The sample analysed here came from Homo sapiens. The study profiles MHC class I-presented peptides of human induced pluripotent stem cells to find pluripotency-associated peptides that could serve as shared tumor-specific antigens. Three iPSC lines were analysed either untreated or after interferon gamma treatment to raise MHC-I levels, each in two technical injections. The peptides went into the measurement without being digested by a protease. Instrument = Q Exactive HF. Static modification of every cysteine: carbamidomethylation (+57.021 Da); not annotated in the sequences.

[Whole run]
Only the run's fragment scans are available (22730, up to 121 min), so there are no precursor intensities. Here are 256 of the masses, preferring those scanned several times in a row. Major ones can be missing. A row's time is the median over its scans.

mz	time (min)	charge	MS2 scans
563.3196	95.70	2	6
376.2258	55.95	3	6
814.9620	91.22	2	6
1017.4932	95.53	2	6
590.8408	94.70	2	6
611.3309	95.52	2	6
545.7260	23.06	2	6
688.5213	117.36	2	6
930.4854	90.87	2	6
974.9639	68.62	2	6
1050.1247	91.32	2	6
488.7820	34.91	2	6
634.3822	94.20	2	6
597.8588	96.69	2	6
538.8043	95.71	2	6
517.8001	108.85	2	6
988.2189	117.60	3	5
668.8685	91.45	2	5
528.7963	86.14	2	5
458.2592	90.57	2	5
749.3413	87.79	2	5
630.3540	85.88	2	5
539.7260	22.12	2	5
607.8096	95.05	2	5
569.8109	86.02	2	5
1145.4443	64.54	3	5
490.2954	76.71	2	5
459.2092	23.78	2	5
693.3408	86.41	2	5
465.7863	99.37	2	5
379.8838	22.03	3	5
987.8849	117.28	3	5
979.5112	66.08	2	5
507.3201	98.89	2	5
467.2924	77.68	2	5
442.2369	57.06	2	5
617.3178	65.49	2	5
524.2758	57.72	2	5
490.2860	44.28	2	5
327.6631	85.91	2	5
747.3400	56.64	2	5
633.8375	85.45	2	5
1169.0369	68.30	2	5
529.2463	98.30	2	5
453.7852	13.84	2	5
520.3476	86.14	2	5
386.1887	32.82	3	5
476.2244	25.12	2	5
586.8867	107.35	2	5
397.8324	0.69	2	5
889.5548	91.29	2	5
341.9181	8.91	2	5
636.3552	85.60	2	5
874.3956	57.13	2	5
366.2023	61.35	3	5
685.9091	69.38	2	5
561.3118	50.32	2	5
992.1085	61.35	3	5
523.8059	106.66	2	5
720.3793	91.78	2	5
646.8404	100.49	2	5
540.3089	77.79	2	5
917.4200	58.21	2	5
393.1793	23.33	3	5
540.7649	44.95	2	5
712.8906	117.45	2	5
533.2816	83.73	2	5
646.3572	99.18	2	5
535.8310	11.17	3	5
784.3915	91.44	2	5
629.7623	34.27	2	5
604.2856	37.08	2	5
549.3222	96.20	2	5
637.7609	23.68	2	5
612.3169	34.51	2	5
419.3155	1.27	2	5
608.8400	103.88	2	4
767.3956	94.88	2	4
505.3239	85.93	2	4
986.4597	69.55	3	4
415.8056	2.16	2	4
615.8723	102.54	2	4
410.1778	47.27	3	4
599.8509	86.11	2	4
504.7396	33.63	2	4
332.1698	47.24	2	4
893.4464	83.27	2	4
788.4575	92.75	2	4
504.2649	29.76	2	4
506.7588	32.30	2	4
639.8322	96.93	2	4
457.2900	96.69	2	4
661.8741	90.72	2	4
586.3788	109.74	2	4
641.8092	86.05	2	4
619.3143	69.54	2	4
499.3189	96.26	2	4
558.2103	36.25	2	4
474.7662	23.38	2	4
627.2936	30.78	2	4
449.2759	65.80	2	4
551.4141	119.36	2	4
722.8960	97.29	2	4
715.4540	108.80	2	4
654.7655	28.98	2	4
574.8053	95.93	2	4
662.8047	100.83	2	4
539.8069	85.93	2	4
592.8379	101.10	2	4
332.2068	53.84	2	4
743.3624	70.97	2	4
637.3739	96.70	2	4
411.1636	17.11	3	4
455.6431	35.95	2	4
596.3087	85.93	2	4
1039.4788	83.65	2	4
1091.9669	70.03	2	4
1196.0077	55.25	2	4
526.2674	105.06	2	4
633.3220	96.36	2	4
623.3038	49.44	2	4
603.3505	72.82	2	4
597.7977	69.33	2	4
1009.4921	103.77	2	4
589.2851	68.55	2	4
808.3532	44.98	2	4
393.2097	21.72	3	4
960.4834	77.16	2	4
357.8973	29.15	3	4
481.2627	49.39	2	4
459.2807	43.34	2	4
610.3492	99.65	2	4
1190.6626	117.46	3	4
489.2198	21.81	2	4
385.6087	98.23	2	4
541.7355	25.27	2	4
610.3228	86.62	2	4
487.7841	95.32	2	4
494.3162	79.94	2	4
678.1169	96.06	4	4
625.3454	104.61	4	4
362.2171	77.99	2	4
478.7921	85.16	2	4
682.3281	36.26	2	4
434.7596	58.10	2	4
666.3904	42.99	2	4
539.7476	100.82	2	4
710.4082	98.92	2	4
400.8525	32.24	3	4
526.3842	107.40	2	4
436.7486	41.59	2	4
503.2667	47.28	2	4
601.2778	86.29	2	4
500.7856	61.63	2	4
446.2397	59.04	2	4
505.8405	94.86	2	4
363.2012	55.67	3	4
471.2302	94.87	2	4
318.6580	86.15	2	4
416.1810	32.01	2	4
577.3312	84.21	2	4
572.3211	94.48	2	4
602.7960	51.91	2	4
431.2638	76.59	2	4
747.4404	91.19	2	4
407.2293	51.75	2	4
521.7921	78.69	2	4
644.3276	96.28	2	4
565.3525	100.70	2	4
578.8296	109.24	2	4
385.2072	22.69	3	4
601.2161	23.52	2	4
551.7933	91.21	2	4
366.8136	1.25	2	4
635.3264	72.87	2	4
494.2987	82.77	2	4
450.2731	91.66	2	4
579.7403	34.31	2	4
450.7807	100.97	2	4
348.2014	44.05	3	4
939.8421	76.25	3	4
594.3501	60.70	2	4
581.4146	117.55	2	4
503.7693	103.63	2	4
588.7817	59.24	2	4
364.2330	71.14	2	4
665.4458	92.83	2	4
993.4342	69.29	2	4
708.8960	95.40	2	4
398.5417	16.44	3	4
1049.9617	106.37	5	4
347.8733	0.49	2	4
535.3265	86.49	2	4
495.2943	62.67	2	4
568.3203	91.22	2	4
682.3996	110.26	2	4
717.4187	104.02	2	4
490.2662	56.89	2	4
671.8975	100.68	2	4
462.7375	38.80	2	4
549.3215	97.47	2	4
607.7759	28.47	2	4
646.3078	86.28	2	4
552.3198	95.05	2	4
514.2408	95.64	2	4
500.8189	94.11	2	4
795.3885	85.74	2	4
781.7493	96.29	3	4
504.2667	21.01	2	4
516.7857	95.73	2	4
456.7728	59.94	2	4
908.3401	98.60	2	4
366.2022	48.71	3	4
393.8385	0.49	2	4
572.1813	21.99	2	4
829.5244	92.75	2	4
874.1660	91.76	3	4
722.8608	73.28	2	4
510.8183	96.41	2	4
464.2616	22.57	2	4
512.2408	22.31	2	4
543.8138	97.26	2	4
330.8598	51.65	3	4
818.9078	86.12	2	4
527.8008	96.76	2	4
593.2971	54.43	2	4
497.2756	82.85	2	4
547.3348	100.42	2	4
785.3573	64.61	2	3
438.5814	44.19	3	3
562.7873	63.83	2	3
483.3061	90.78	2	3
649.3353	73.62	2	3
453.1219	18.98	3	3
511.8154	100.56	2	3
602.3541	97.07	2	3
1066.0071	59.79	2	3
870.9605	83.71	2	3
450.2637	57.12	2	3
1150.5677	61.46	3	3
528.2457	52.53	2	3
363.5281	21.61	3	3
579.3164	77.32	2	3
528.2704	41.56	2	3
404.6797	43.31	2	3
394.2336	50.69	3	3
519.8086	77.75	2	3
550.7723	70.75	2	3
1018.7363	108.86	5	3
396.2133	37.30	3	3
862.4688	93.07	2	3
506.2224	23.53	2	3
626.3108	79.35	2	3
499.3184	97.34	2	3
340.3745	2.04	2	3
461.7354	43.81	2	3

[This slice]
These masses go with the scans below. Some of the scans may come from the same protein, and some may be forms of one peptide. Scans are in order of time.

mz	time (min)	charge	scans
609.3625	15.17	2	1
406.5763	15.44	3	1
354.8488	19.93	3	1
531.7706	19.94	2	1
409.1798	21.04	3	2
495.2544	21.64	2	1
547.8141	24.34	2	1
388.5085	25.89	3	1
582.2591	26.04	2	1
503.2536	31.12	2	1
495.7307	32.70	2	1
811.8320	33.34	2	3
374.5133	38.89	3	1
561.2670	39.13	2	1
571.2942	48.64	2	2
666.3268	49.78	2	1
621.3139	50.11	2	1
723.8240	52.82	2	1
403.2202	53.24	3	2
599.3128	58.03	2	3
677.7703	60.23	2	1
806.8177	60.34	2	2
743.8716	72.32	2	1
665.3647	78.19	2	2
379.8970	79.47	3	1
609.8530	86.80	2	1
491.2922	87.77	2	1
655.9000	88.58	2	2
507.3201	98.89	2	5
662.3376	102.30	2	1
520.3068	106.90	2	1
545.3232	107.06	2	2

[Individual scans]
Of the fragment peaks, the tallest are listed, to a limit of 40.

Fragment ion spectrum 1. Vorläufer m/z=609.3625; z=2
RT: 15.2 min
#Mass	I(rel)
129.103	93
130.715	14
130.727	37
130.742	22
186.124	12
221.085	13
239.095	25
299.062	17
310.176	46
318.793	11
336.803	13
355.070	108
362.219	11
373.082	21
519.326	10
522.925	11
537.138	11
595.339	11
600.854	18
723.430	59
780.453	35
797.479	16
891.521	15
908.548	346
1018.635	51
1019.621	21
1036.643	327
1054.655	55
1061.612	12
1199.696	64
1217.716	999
Annotation:
310.176 → y2 +KY
1061.612 → y8
595.339 → b4
723.430 → b5 +K
362.219 → b5^2
780.453 → b6 +G
908.548 → b7 +K
1036.643 → b8 +K
891.521 → b7-NH3
1018.635 → b8-H2O
1019.621 → b8-NH3
600.854 → precursor-NH3^2
1217.716 → precursor
Top hit: RKFYKGKKY
Certainty: very high, 99%
Close rivals: none
Source protein: Large ribosomal subunit protein uL29 (RPL35, P42766)

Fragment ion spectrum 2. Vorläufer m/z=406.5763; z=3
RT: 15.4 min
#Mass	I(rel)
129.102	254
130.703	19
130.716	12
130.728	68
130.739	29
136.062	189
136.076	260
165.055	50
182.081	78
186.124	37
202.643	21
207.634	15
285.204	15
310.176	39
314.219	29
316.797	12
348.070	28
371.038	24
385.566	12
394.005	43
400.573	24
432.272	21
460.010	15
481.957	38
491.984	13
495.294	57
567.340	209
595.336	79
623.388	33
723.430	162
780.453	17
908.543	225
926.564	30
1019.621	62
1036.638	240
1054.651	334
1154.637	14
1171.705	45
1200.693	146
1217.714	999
The same neutral mass as scan 1, in a different charge state and at about the same time. Shared peaks include that scan's b4, b5, b6, b7, b8 and y2.
Annotation:
182.081 → y1 +Y
310.176 → y2 +K
495.294 → y4 +GK
623.388 → y5 +K
285.204 → b2 +RK
432.272 → b3 +F
595.336 → b4 +Y
723.430 → b5 +K
780.453 → b6 +G
908.543 → b7 +K
1036.638 → b8 +K
207.634 → b3-H2O^2
1019.621 → b8-NH3
567.340 → a4
400.573 → precursor-H2O^3
1217.714 → precursor
314.219 → int KGK
136.076 → Y immonium
Top hit: RKFYKGKKY
Certainty: very high, 99%
Close rivals: none
Source protein: Large ribosomal subunit protein uL29 (RPL35, P42766)

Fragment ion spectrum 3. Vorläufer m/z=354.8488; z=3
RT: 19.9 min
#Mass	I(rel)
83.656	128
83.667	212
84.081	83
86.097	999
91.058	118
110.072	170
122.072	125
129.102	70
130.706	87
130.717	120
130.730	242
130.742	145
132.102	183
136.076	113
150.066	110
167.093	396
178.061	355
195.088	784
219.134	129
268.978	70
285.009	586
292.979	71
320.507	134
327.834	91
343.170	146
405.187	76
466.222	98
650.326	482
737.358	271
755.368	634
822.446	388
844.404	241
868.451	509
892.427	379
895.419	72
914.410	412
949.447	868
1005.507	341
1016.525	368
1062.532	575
Annotation:
132.102 → y1 +L
219.134 → y2 +S
868.451 → y7
1005.507 → y8 +H
195.088 → b2 +GH
844.404 → b7
466.222 → b8^2 +S
914.410 → b8-NH3
167.093 → a2
1062.532 → precursor
84.081 → K-NH3 immonium
86.097 → L/I immonium
110.072 → H immonium
136.076 → Y immonium
Top hit: GHYDRSKSL
Certainty: very high, 99%
Close rivals: none
Source protein: DNA replication licensing factor MCM6 (MCM6, Q14566)

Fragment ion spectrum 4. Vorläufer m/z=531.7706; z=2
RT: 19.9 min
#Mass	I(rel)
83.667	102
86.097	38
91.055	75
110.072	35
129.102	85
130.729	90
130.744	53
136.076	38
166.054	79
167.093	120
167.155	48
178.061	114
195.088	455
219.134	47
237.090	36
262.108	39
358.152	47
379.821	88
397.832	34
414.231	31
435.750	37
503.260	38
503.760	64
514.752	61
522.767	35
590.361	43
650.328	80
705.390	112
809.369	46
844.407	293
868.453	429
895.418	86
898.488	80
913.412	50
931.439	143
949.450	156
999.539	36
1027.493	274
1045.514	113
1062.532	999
Same neutral mass as scan 3, at another charge and at about the same time. Shared peaks include scan 3's b2, b7, y2 and y7.
Annotation:
219.134 → y2 +SL
590.361 → y5 +RSK
705.390 → y6 +D
868.453 → y7 +Y
503.260 → y8^2 +H
195.088 → b2 +GH
358.152 → b3 +Y
237.090 → b4^2 +D
844.407 → b7 +RSK
931.439 → b8 +S
167.093 → a2
522.767 → precursor-H2O^2
1062.532 → precursor
86.097 → L/I immonium
110.072 → H immonium
136.076 → Y immonium
Top hit: GHYDRSKSL
Certainty: very high, 99%
Close rivals: none
Source protein: DNA replication licensing factor MCM6 (MCM6, Q14566)

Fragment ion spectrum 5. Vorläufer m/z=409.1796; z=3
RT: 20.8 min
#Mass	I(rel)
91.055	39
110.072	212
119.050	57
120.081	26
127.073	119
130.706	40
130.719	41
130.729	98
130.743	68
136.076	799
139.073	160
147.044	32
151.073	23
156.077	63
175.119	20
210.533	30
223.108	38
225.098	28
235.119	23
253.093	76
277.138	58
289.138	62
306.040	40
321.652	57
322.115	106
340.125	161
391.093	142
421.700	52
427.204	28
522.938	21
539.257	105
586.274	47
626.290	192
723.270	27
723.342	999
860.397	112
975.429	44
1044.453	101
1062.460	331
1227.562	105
Annotation:
175.119 → y1 +R
539.257 → y5
626.290 → y6 +S
723.342 → y7 +P
860.397 → y8 +H
975.429 → y9 +D
1062.460 → y10 +S
421.700 → y8-H2O^2
1044.453 → y10-H2O
223.108 → a2
225.098 → int DH-CO
235.119 → int HP
253.093 → int DH
322.115 → int SDH-H2O
340.125 → int SDH
110.072 → H immonium
136.076 → Y immonium
Top hit: YSDHPSGGSYR
Certainty: very high, 99%
Close rivals: none
Source protein: RNA-binding motif protein, X chromosome (RBMX, P38159) (or a close relative)

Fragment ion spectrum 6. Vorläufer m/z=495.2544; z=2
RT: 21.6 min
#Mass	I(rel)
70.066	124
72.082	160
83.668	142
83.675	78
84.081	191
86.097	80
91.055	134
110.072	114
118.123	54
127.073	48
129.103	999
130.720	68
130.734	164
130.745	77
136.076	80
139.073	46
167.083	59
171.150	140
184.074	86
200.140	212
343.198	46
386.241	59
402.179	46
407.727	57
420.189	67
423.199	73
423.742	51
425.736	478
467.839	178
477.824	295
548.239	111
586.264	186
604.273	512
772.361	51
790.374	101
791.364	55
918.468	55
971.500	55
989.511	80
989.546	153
Annotation:
420.189 → y3 +HTY
604.273 → y5 +PS
790.374 → y7 +SV
918.468 → y8 +K
200.140 → b2 +AK
386.241 → b4 +SV
402.179 → y3-H2O
586.264 → y5-H2O
772.361 → y7-H2O
989.511 → precursor
423.199 → int PSHT
70.066 → P immonium
72.082 → V immonium
84.081 → K-NH3 immonium
110.072 → H immonium
136.076 → Y immonium
Top hit: AKSVPSHTY
Certainty: very high, 99%
Close rivals: none
Source protein: Cyclin-dependent kinase 14 (CDK14, O94921)

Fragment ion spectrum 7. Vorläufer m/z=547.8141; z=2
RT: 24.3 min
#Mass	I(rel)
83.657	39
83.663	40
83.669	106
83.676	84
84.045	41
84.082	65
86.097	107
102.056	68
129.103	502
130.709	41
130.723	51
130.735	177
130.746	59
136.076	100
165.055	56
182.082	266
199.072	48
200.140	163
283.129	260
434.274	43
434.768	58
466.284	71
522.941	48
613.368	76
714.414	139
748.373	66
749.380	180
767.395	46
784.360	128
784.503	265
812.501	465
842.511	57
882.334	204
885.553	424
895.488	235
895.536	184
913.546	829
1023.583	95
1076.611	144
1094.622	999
Annotation:
182.082 → y1 +Y
283.129 → y2 +T
767.395 → y6
895.488 → y7 +K
1023.583 → y8 +K
200.140 → b2 +AK
812.501 → b7
913.546 → b8 +T
749.380 → y6-H2O
895.536 → b8-H2O
784.503 → a7
885.553 → a8
1094.622 → precursor
84.045 → E-H2O immonium
84.082 → K-NH3 immonium
86.097 → L/I immonium
102.056 → E immonium
136.076 → Y immonium
Top hit: AKKKENITY
Certainty: very high, 99%
Close rivals: none
Source protein: LINE-1 type transposase domain-containing protein 1 (L1TD1, Q5T7N2)

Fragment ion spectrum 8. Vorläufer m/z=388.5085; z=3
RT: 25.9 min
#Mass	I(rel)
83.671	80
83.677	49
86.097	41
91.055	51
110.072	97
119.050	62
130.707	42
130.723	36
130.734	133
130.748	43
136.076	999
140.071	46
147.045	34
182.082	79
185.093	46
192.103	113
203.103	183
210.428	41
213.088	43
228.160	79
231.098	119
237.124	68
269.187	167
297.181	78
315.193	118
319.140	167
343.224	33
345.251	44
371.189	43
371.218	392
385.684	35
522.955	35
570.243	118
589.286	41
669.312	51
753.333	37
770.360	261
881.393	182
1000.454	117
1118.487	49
Annotation:
182.082 → y1 +Y
319.140 → y2 +H
570.243 → y4 +NH
669.312 → y5 +V
770.360 → y6 +T
385.684 → y6^2
1000.454 → y8 +TE
753.333 → y6-NH3
881.393 → y7-H2O
237.124 → a2
203.103 → int TE-CO
213.088 → int TE-H2O
231.098 → int TE
110.072 → H immonium
136.076 → Y immonium
Top hit: YTETVNHHY
Certainty: very high, 99%
Close rivals: none
Source protein: General transcription factor 3C polypeptide 2 (GTF3C2, Q8WUA4)

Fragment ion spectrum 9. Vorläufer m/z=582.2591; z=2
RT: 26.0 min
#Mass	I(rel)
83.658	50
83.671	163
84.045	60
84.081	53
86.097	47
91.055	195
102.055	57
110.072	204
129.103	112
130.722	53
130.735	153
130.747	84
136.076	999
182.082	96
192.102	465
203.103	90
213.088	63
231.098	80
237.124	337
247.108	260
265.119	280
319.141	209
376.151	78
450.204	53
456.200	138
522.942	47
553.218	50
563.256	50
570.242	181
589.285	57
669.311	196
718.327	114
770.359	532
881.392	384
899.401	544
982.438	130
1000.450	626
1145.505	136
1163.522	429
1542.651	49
Same neutral mass as scan 8, in a different charge state and at about the same time. Shared peaks include that scan's y1, y2, y4, y5, y6 and y8.
Annotation:
182.082 → y1 +Y
319.141 → y2 +H
456.200 → y3 +H
570.242 → y4 +N
669.311 → y5 +V
770.359 → y6 +T
899.401 → y7 +E
450.204 → y7^2
1000.450 → y8 +T
265.119 → b2 +YT
982.438 → b8
553.218 → y4-NH3
881.392 → y7-H2O
247.108 → b2-H2O
376.151 → b3-H2O
237.124 → a2
203.103 → int TE-CO
213.088 → int TE-H2O
231.098 → int TE
84.045 → E-H2O immonium
102.055 → E immonium
110.072 → H immonium
136.076 → Y immonium
Top hit: YTETVNHHY
Certainty: very high, 99%
Close rivals: none
Source protein: General transcription factor 3C polypeptide 2 (GTF3C2, Q8WUA4)

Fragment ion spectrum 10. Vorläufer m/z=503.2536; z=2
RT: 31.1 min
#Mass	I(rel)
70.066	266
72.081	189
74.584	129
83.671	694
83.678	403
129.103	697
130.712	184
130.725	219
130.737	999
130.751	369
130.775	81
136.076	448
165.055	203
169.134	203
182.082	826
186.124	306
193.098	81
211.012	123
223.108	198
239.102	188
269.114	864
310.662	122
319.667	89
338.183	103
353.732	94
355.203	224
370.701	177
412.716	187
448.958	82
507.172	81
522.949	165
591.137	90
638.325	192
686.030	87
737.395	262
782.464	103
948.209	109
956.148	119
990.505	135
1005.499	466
Annotation:
182.082 → y1 +Y
269.114 → y2 +S
186.124 → b2 +GK
638.325 → b6
319.667 → b6^2
737.395 → b7 +V
412.716 → b8^2 +S
310.662 → b6-H2O^2
1005.499 → precursor
72.081 → V immonium
136.076 → Y immonium
Top hit: GKIDHSVSY
Certainty: very high, 99%
Close rivals: none
Source protein: Versican core protein (VCAN, P13611)

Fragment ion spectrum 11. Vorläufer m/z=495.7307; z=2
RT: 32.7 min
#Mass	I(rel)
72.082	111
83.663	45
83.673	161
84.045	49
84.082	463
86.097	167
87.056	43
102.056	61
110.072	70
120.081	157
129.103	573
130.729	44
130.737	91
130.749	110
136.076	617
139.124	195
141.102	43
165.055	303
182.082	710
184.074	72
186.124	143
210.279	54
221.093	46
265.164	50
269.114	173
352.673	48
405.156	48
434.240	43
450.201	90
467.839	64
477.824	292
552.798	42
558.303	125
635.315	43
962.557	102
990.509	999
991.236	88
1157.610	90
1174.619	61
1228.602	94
Annotation:
182.082 → y1 +Y
269.114 → y2 +S
186.124 → b2 +GK
434.240 → b4 +TF
635.315 → b6 +SN
352.673 → b7-H2O^2
450.201 → int TFSN
84.082 → K-NH3 immonium
87.056 → N immonium
120.081 → F immonium
136.076 → Y immonium
Top hit: GKTFSNSSY
Certainty: very high, 99%
Close rivals: none
Source protein: Zinc finger protein 557 (ZNF557, Q8N988)

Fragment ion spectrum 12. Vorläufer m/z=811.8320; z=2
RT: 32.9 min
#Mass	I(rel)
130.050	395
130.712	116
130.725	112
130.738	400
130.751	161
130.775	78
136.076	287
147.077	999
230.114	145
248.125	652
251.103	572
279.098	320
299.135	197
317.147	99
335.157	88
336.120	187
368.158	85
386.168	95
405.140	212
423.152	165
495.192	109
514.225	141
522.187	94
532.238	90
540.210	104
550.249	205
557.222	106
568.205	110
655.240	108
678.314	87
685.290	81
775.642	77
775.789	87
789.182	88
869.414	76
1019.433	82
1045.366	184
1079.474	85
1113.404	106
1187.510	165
Annotation: nothing assigned
Top hit: unassigned

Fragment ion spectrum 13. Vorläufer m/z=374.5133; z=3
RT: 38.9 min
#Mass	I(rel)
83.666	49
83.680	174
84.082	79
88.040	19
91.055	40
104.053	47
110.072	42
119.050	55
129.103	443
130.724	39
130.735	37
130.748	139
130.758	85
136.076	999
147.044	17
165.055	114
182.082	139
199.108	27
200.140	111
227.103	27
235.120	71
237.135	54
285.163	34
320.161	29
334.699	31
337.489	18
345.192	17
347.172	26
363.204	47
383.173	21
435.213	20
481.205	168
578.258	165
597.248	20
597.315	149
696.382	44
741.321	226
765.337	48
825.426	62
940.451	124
Annotation:
182.082 → y1 +Y
200.140 → b2 +AK
363.204 → b3 +Y
597.315 → b5 +PH
696.382 → b6 +V
825.426 → b7 +E
940.451 → b8 +D
741.321 → y6-H2O
345.192 → b3-H2O
235.120 → int PH
237.135 → int HV
481.205 → int HVED
578.258 → int PHVED
84.082 → K-NH3 immonium
88.040 → D immonium
110.072 → H immonium
136.076 → Y immonium
Top hit: AKYPHVEDY
Certainty: very high, 99%
Close rivals: none
Source protein: Proteasome activator complex subunit 3 (PSME3, P61289)

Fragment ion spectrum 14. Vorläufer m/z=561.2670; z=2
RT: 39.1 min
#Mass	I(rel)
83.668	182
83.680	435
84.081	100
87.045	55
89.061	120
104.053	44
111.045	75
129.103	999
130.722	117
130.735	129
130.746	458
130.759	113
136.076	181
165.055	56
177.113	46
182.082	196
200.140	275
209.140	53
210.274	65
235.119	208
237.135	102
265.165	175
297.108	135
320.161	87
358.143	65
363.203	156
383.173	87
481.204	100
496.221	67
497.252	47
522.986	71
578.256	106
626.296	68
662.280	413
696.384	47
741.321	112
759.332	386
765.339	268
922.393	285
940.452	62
Same neutral mass as scan 13, in a different charge state and at about the same time. Shared peaks include scan 13's b2, b3, b6, b8 and y1.
Annotation:
182.082 → y1 +Y
297.108 → y2 +D
662.280 → y5 +HVE
759.332 → y6 +P
922.393 → y7 +Y
200.140 → b2 +AK
363.203 → b3 +Y
696.384 → b6 +PHV
940.452 → b8 +ED
741.321 → y6-H2O
481.204 → int HVED
497.252 → int YPHV
578.256 → int PHVED
84.081 → K-NH3 immonium
136.076 → Y immonium
Top hit: AKYPHVEDY
Certainty: very high, 99%
Close rivals: none
Source protein: Proteasome activator complex subunit 3 (PSME3, P61289)

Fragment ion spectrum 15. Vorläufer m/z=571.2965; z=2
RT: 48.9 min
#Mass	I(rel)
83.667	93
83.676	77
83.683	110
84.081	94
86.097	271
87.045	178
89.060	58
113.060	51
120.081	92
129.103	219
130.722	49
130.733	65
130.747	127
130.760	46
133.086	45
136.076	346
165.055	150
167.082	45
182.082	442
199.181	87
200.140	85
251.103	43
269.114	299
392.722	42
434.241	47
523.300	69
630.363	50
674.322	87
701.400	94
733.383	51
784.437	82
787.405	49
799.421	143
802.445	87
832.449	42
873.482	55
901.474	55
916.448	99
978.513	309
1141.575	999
Annotation:
182.082 → y1 +Y
269.114 → y2 +S
200.140 → b2 +AK
434.241 → b4 +FS
630.363 → b6 +PV
701.400 → b7 +A
802.445 → b8 +T
873.482 → b9 +A
251.103 → y2-H2O
784.437 → b8-H2O
392.722 → b8-H2O^2
84.081 → K-NH3 immonium
120.081 → F immonium
136.076 → Y immonium
Top hit: AKFSPVATASY
Certainty: very high, 99%
Close rivals: none
Source protein: DNA-directed RNA polymerases I and III subunit RPAC1 (POLR1C, O15160)

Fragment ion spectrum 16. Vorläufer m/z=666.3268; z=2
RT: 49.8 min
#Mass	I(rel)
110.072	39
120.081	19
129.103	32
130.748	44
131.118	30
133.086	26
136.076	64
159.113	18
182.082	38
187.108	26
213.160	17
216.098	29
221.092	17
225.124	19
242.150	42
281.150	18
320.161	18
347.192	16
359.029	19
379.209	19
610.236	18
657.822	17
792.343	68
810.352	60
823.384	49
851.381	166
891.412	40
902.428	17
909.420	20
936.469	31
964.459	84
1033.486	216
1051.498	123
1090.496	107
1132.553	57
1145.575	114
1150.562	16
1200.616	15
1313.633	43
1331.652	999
Annotation:
182.082 → y1 +Y
281.150 → y2 +V
1090.496 → y9
242.150 → b2 +LQ
379.209 → b3 +H
851.381 → b7
964.459 → b8 +L
1051.498 → b9 +S
1150.562 → b10 +V
225.124 → b2-NH3
1033.486 → b9-H2O
1132.553 → b10-H2O
823.384 → a7
936.469 → a8
110.072 → H immonium
136.076 → Y immonium
Top hit: LQHDYGHLSVY
Certainty: high, 90%
Close rivals: none
Source protein: Acyl-CoA 6-desaturase (FADS2, O95864)

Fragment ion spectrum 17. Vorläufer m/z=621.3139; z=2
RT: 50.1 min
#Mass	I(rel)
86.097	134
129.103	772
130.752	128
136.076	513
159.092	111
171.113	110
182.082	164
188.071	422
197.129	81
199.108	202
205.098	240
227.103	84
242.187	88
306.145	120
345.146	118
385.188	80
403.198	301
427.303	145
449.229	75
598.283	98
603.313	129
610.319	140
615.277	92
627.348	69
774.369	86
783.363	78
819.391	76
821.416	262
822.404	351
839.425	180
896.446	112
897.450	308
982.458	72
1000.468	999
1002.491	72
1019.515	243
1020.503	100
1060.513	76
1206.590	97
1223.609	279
Annotation:
205.098 → y1 +W
306.145 → y2 +T
403.198 → y3 +P
615.277 → y5 +PD
1000.468 → y8 +KQE
627.348 → b5
839.425 → b7 +PD
385.188 → y3-H2O
982.458 → y8-H2O
610.319 → b5-NH3
821.416 → b7-H2O
822.404 → b7-NH3
1019.515 → b9-H2O
1020.503 → b9-NH3
171.113 → int PT-CO
199.108 → int PT
227.103 → int EP
242.187 → int IK
86.097 → L/I immonium
159.092 → W immonium
Top hit: QIKQEPDPTW
Certainty: very high, 99%
Close rivals: none
Source protein: General transcription factor II-I (GTF2I, P78347)

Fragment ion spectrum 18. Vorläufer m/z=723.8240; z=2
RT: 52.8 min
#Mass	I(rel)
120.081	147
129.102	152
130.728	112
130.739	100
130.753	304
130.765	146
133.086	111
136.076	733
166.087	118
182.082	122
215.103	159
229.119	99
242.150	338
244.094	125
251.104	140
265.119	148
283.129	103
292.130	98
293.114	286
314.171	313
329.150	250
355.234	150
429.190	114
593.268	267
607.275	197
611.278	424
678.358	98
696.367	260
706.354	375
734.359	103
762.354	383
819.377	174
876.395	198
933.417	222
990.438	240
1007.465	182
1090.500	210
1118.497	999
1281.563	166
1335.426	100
Annotation:
166.087 → y1 +F
329.150 → y2 +Y
762.354 → b8
819.377 → b9 +G
876.395 → b10 +G
933.417 → b11 +G
990.438 → b12 +G
1118.497 → b13 +Q
1281.563 → b14 +Y
734.359 → a8
1090.500 → a13
292.130 → int QY
120.081 → F immonium
136.076 → Y immonium
Top hit: GGRSSGPYGGGGQYF
Certainty: very high, 99%
Close rivals: none
Source protein: Heterogeneous nuclear ribonucleoprotein A1 (HNRNPA1, P09651) (or a close relative)

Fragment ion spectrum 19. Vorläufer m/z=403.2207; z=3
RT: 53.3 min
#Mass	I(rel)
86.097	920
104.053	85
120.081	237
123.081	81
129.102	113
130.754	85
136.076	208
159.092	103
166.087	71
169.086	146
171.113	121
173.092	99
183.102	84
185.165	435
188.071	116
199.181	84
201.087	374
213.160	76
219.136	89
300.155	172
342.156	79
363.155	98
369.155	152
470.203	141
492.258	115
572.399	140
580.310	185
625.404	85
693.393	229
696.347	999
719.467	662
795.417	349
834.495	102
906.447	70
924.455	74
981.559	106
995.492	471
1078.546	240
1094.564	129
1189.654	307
Annotation:
342.156 → y2 +HW
696.347 → y5 +PKE
795.417 → y6 +V
924.455 → y7 +E
995.492 → y8 +A
1094.564 → y9 +V
213.160 → b2 +LV
906.447 → y7-H2O
185.165 → a2
171.113 → int VA
173.092 → int AE-CO
201.087 → int AE
300.155 → int VAE
492.258 → int PKEH
86.097 → L/I immonium
159.092 → W immonium
Top hit: LVAEVPKEHW
Certainty: very high, 99%
Close rivals: none
Source protein: Diamine acetyltransferase 1 (SAT1, P21673)

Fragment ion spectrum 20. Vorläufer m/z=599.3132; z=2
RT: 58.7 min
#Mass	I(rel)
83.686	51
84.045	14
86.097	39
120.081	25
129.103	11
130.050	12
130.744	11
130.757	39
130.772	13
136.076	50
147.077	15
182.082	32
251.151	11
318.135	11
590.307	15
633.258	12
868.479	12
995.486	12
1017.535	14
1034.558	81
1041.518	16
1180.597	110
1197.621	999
Annotation:
182.082 → y1 +Y
1041.518 → y8
868.479 → b7-NH3
590.307 → precursor-H2O^2
1197.621 → precursor
84.045 → Q-NH3 immonium
86.097 → L/I immonium
120.081 → F immonium
136.076 → Y immonium
Top hit: RQLPRFSMY
Certainty: high, 90%
Close rivals: none
Source protein: BBSome complex member BBS2 (BBS2, Q9BXC9)

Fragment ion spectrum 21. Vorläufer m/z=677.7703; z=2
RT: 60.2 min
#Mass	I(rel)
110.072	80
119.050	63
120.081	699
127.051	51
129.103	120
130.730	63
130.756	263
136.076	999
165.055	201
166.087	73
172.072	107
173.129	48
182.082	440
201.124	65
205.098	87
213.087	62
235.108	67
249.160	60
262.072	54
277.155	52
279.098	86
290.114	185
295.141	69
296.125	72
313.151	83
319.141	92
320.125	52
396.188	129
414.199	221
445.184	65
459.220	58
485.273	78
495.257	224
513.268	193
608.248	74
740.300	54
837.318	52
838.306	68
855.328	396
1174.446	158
Annotation:
182.082 → y1 +Y
296.125 → y2 +N
205.098 → b2 +FG
319.141 → b4 +GG
740.300 → b8
855.328 → b9 +D
279.098 → y2-NH3
445.184 → b6-H2O
608.248 → b7-H2O
837.318 → b9-H2O
838.306 → b9-NH3
172.072 → int GN
320.125 → int DFG
120.081 → F immonium
136.076 → Y immonium
Top hit: FGGGGSYNDFGNY
Certainty: very high, 99%
Close rivals: none
Source protein: Heterogeneous nuclear ribonucleoprotein A1 (HNRNPA1, P09651) (or a close relative)

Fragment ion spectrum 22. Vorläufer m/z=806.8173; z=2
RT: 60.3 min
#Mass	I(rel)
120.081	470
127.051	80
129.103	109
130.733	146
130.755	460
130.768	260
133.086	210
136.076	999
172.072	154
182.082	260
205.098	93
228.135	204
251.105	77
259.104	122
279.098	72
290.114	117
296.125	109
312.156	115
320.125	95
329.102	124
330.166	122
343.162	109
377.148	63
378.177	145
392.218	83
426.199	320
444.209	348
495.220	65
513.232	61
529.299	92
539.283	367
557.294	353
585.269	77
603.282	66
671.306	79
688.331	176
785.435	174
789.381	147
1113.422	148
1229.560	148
Compared with scan 21, this peptide measures about 258.09 Da heavier. Shared peaks include scan 21's y1 and y2. Shifted by that mass: scan 21's b9 to 1113.422 (b12 here).
Annotation:
182.082 → y1 +Y
296.125 → y2 +N
259.104 → b3 +GSN
1113.422 → b12
279.098 → y2-NH3
127.051 → b2-H2O
172.072 → int GGG
320.125 → int DFG
377.148 → int NDF
120.081 → F immonium
136.076 → Y immonium
Top hit: GSNFGGGGSYNDFGNY
Certainty: high, 90%
Close rivals: none
Source protein: Heterogeneous nuclear ribonucleoprotein A1 (HNRNPA1, P09651) (or a close relative)

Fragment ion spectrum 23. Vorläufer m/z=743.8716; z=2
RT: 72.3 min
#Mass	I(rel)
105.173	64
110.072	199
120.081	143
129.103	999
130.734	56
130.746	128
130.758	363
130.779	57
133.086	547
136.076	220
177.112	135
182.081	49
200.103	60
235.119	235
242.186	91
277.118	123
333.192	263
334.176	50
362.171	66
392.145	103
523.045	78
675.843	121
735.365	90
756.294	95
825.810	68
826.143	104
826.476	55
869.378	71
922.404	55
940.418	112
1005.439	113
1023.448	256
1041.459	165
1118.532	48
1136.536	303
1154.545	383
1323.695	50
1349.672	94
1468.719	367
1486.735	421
Annotation:
333.192 → y2 +KW
1349.672 → y11
235.119 → b2 +HP
756.294 → b6
869.378 → b7 +L
940.418 → b8 +A
1041.459 → b9 +T
1154.545 → b10 +L
922.404 → b8-H2O
1023.448 → b9-H2O
1136.536 → b10-H2O
1486.735 → precursor
110.072 → H immonium
136.076 → Y immonium
Top hit: HPENYDLATLKW
Certainty: very high, 99%
Close rivals: none
Source protein: General transcription factor II-I (GTF2I, P78347) (or a close relative)

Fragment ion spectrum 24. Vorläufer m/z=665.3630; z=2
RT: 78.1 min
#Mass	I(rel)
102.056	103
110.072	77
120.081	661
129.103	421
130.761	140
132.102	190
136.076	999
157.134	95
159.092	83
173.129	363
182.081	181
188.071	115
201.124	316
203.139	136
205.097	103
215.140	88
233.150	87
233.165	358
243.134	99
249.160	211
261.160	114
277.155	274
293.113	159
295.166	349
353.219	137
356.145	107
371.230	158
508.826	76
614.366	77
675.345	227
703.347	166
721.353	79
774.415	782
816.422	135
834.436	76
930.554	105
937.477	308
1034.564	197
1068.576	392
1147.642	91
Annotation:
205.097 → y1 +W
614.366 → y5
1068.576 → y9-NH3
102.056 → E immonium
120.081 → F immonium
159.092 → W immonium
Top hit: FPQTIEPAKLW
Certainty: low, 60%
Close rivals: none
Source protein: Versican core protein (VCAN, P13611), if the peptide is right

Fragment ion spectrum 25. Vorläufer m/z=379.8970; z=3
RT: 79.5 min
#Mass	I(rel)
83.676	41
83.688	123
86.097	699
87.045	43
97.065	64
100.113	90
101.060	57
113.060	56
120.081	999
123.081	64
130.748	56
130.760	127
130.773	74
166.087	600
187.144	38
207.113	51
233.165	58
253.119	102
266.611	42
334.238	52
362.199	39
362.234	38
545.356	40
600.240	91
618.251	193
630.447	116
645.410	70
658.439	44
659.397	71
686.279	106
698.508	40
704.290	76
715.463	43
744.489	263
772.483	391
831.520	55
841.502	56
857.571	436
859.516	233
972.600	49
Annotation:
166.087 → y1 +F
253.119 → y2 +S
545.356 → b4
658.439 → b5 +I
715.463 → b6 +G
772.483 → b7 +G
972.600 → b9 +LS
630.447 → a5
744.489 → a7
86.097 → L/I immonium
120.081 → F immonium
Top hit: RKLFIGGLSF
Certainty: very high, 99%
Close rivals: none
Source protein: Heterogeneous nuclear ribonucleoprotein A1 (HNRNPA1, P09651) (or a close relative)

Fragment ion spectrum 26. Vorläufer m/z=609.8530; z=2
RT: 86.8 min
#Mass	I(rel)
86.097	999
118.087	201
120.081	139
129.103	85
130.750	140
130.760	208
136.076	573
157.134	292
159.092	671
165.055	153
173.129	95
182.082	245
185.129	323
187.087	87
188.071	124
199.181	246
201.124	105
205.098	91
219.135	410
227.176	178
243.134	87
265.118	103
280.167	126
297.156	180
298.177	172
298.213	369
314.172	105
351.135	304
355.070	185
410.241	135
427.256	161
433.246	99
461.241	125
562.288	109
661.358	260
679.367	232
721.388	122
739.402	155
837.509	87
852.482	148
Annotation:
118.087 → y1 +V
219.135 → y2 +T
679.367 → y6
185.129 → b2 +AL
298.213 → b3 +I
837.509 → b8
201.124 → y2-H2O
661.358 → y6-H2O
157.134 → a2
199.181 → int LI-CO
227.176 → int LI
243.134 → int LE
265.118 → int YT
280.167 → int PSL-H2O
298.177 → int PSL
461.241 → int PSLY
562.288 → int PSLYT
86.097 → L/I immonium
136.076 → Y immonium
Top hit: ALILEPSLYTV
Certainty: very high, 99%
Close rivals: none
Source protein: Coatomer subunit zeta-1 (COPZ1, P61923)

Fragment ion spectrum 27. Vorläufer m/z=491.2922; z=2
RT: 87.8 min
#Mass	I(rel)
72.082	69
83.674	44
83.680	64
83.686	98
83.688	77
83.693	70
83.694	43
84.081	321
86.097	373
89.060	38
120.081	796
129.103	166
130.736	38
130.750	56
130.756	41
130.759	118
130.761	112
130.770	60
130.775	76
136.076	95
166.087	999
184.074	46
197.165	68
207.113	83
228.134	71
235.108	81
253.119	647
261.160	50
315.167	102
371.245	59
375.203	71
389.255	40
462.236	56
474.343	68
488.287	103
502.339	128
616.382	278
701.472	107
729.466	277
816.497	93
Relative to scan 25, the neutral mass is about 156.10 Da lighter. The peaks in common include scan 25's y1 and y2. Shifted by that mass: scan 25's b4 to 389.255 (b3 here), b5 to 502.339 (b4 here), b7 to 616.382 (b6 here), b9 to 816.497 (b8 here).
Annotation:
166.087 → y1 +F
253.119 → y2 +S
389.255 → b3 +KLF
502.339 → b4 +I
616.382 → b6 +GG
729.466 → b7 +L
816.497 → b8 +S
235.108 → y2-H2O
462.236 → y5-H2O
371.245 → b3-H2O
474.343 → a4
701.472 → a7
228.134 → int IGG
261.160 → int LF
315.167 → int GGLS
375.203 → int FIGG
84.081 → K-NH3 immonium
86.097 → L/I immonium
120.081 → F immonium
Top hit: KLFIGGLSF
Certainty: very high, 99%
Close rivals: none
Source protein: Heterogeneous nuclear ribonucleoprotein A1 (HNRNPA1, P09651) (or a close relative)

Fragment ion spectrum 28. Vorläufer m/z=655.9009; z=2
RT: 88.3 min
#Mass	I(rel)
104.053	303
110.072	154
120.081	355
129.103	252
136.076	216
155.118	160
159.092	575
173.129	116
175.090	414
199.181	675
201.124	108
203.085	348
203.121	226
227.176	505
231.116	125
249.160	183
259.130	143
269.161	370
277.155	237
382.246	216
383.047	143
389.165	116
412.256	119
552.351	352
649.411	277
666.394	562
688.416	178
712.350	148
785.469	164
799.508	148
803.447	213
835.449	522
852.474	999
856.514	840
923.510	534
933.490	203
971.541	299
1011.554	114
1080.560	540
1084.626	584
Annotation:
856.514 → y8
971.541 → y9 +D
1084.626 → y10 +L
227.176 → b2 +LL
199.181 → a2
Top hit: LLLDPDTAVLKL
Certainty: high, 90%
Close rivals: none
Source protein: Glycogen synthase kinase-3 beta (GSK3B, P49841)

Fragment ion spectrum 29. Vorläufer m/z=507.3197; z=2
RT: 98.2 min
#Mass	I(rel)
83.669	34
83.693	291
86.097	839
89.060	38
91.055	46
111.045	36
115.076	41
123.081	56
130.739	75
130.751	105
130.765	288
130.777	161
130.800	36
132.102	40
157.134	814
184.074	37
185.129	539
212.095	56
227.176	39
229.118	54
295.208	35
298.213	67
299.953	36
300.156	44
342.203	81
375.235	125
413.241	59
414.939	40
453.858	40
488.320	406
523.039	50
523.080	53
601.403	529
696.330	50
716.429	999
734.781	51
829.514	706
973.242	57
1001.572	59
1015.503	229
Annotation:
132.102 → y1 +L
375.235 → y3 +RS
488.320 → y4 +I
601.403 → y5 +I
716.429 → y6 +D
829.514 → y7 +L
185.129 → b2 +AL
298.213 → b3 +L
413.241 → b4 +D
157.134 → a2
227.176 → int LL
229.118 → int LD
342.203 → int LLD
86.097 → L/I immonium
Top hit: ALLDIIRSL
Certainty: very high, 99%
Close rivals: none
Source protein: Acyl-CoA 6-desaturase (FADS2, O95864)

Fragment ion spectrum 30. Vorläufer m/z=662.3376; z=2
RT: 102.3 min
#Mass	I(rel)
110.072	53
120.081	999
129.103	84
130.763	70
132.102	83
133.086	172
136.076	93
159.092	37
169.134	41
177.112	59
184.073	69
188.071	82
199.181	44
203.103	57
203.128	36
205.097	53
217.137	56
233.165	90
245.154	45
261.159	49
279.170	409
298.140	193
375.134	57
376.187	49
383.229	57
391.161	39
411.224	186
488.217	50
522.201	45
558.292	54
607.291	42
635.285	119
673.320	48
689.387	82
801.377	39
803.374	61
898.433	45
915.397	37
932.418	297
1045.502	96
Annotation:
132.102 → y1 +L
279.170 → y2 +F
689.387 → y6
488.217 → b4
635.285 → b5 +F
803.374 → b7 +PA
932.418 → b8 +E
1045.502 → b9 +I
261.159 → y2-H2O
915.397 → b8-NH3
217.137 → a2
607.291 → a5
298.140 → int PAE
375.134 → int MQD
391.161 → int QDF
411.224 → int PAEI
522.201 → int MQDF
558.292 → int PAEIF
120.081 → F immonium
Top hit: IMQDFPAEIFL
Certainty: very high, 99%
Close rivals: none
Source protein: Rotatin (RTTN, Q86VV8)

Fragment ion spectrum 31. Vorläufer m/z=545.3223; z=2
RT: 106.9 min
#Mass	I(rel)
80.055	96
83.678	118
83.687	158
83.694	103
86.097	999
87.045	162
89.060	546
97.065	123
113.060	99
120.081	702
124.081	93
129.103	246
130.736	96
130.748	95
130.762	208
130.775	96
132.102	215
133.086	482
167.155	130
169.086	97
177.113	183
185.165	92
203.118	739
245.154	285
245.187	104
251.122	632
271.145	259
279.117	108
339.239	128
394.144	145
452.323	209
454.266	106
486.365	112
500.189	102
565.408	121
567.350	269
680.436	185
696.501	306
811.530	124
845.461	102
Annotation:
132.102 → y1 +L
245.187 → y2 +L
486.365 → y4 +KL
696.501 → y6 +PL
811.530 → y7 +D
279.117 → b2 +FM
394.144 → b3 +D
845.461 → b7
251.122 → a2
339.239 → int PLK
452.323 → int PLKL
454.266 → int DPLK
565.408 → int PLKLL
86.097 → L/I immonium
120.081 → F immonium
Top hit: FMDPLKLLL
Certainty: very high, 99%
Close rivals: none
Source protein: Secretoglobin family 3A member 2 (SCGB3A2, Q96PL1)

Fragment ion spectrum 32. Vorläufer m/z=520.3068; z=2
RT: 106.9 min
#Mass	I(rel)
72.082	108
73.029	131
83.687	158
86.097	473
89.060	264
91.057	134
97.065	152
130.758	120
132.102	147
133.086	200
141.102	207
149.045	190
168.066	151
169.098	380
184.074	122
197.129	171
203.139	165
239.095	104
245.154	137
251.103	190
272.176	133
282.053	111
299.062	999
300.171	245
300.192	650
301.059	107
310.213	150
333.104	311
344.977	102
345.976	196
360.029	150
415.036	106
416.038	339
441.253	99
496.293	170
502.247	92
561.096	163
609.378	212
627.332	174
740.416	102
Annotation:
132.102 → y1 +L
203.139 → y2 +A
300.192 → y3 +P
300.171 → b2 +WL
627.332 → b5 +MPV
740.416 → b6 +I
272.176 → a2
310.213 → int PVI
441.253 → int LMPV
72.082 → V immonium
86.097 → L/I immonium
Top hit: WLMPVIPAL
Certainty: very high, 99%
Close rivals: none
Source protein: Putative uncharacterized protein C8orf44 (C8orf44, Q96CB5)

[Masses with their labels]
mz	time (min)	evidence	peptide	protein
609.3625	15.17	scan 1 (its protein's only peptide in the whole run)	RKFYKGKKY	RPL35 (rests on one peptide)
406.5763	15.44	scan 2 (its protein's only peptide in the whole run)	RKFYKGKKY	RPL35 (rests on one peptide)
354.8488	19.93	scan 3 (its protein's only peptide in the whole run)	GHYDRSKSL	MCM6 (rests on one peptide)
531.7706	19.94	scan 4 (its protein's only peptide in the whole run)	GHYDRSKSL	MCM6 (rests on one peptide)
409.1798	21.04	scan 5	YSDHPSGGSYR	RBMX (or a close relative)
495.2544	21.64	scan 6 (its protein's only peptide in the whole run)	AKSVPSHTY	CDK14 (rests on one peptide)
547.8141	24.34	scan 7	AKKKENITY	L1TD1
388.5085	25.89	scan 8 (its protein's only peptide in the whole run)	YTETVNHHY	GTF3C2 (rests on one peptide)
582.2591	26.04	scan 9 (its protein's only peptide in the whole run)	YTETVNHHY	GTF3C2 (rests on one peptide)
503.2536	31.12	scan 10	GKIDHSVSY	VCAN
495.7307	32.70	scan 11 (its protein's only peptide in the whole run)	GKTFSNSSY	ZNF557 (rests on one peptide)
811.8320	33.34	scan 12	unknown	-
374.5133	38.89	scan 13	AKYPHVEDY	PSME3
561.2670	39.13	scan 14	AKYPHVEDY	PSME3
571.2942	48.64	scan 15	AKFSPVATASY	POLR1C
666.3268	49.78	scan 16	LQHDYGHLSVY	FADS2
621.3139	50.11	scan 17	QIKQEPDPTW	GTF2I
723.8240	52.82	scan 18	GGRSSGPYGGGGQYF	HNRNPA1 (or a close relative)
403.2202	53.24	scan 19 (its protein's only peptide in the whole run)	LVAEVPKEHW	SAT1 (rests on one peptide)
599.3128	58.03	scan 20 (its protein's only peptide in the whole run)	RQLPRFSMY	BBS2 (rests on one peptide)
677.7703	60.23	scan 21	FGGGGSYNDFGNY	HNRNPA1 (or a close relative)
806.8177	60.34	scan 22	GSNFGGGGSYNDFGNY	HNRNPA1 (or a close relative)
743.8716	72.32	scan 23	HPENYDLATLKW	GTF2I (or a close relative)
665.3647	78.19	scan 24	FPQTIEPAKLW (uncertain)	VCAN, if the peptide is right
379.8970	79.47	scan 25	RKLFIGGLSF	HNRNPA1 (or a close relative)
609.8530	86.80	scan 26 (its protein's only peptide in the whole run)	ALILEPSLYTV	COPZ1 (rests on one peptide)
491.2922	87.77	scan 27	KLFIGGLSF	HNRNPA1 (or a close relative)
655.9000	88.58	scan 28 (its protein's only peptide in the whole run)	LLLDPDTAVLKL	GSK3B (rests on one peptide)
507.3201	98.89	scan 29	ALLDIIRSL	FADS2
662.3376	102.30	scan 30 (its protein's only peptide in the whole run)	IMQDFPAEIFL	RTTN (rests on one peptide)
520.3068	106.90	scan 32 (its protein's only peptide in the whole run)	WLMPVIPAL	C8orf44 (rests on one peptide)
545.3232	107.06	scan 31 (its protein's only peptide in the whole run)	FMDPLKLLL	SCGB3A2 (rests on one peptide)

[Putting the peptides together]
- Scans 16 and 29: 2 peptides of Acyl-CoA 6-desaturase (FADS2, O95864). These scans cover residues 178-188 and 422-430 of its 444 residues.
- Scans 17 and 23: 2 peptides of General transcription factor II-I (GTF2I, P78347). These scans cover residues 161-172 and 989-998 of its 998 residues. 1 of the peptides could also come from a close relative.
- Scans 18, 21, 22, 25 and 27: 5 peptides of Heterogeneous nuclear ribonucleoprotein A1 (HNRNPA1, P09651). These scans cover residues 14-23, 303-318 and 334-348 of its 372 residues. Each could also come from a close relative.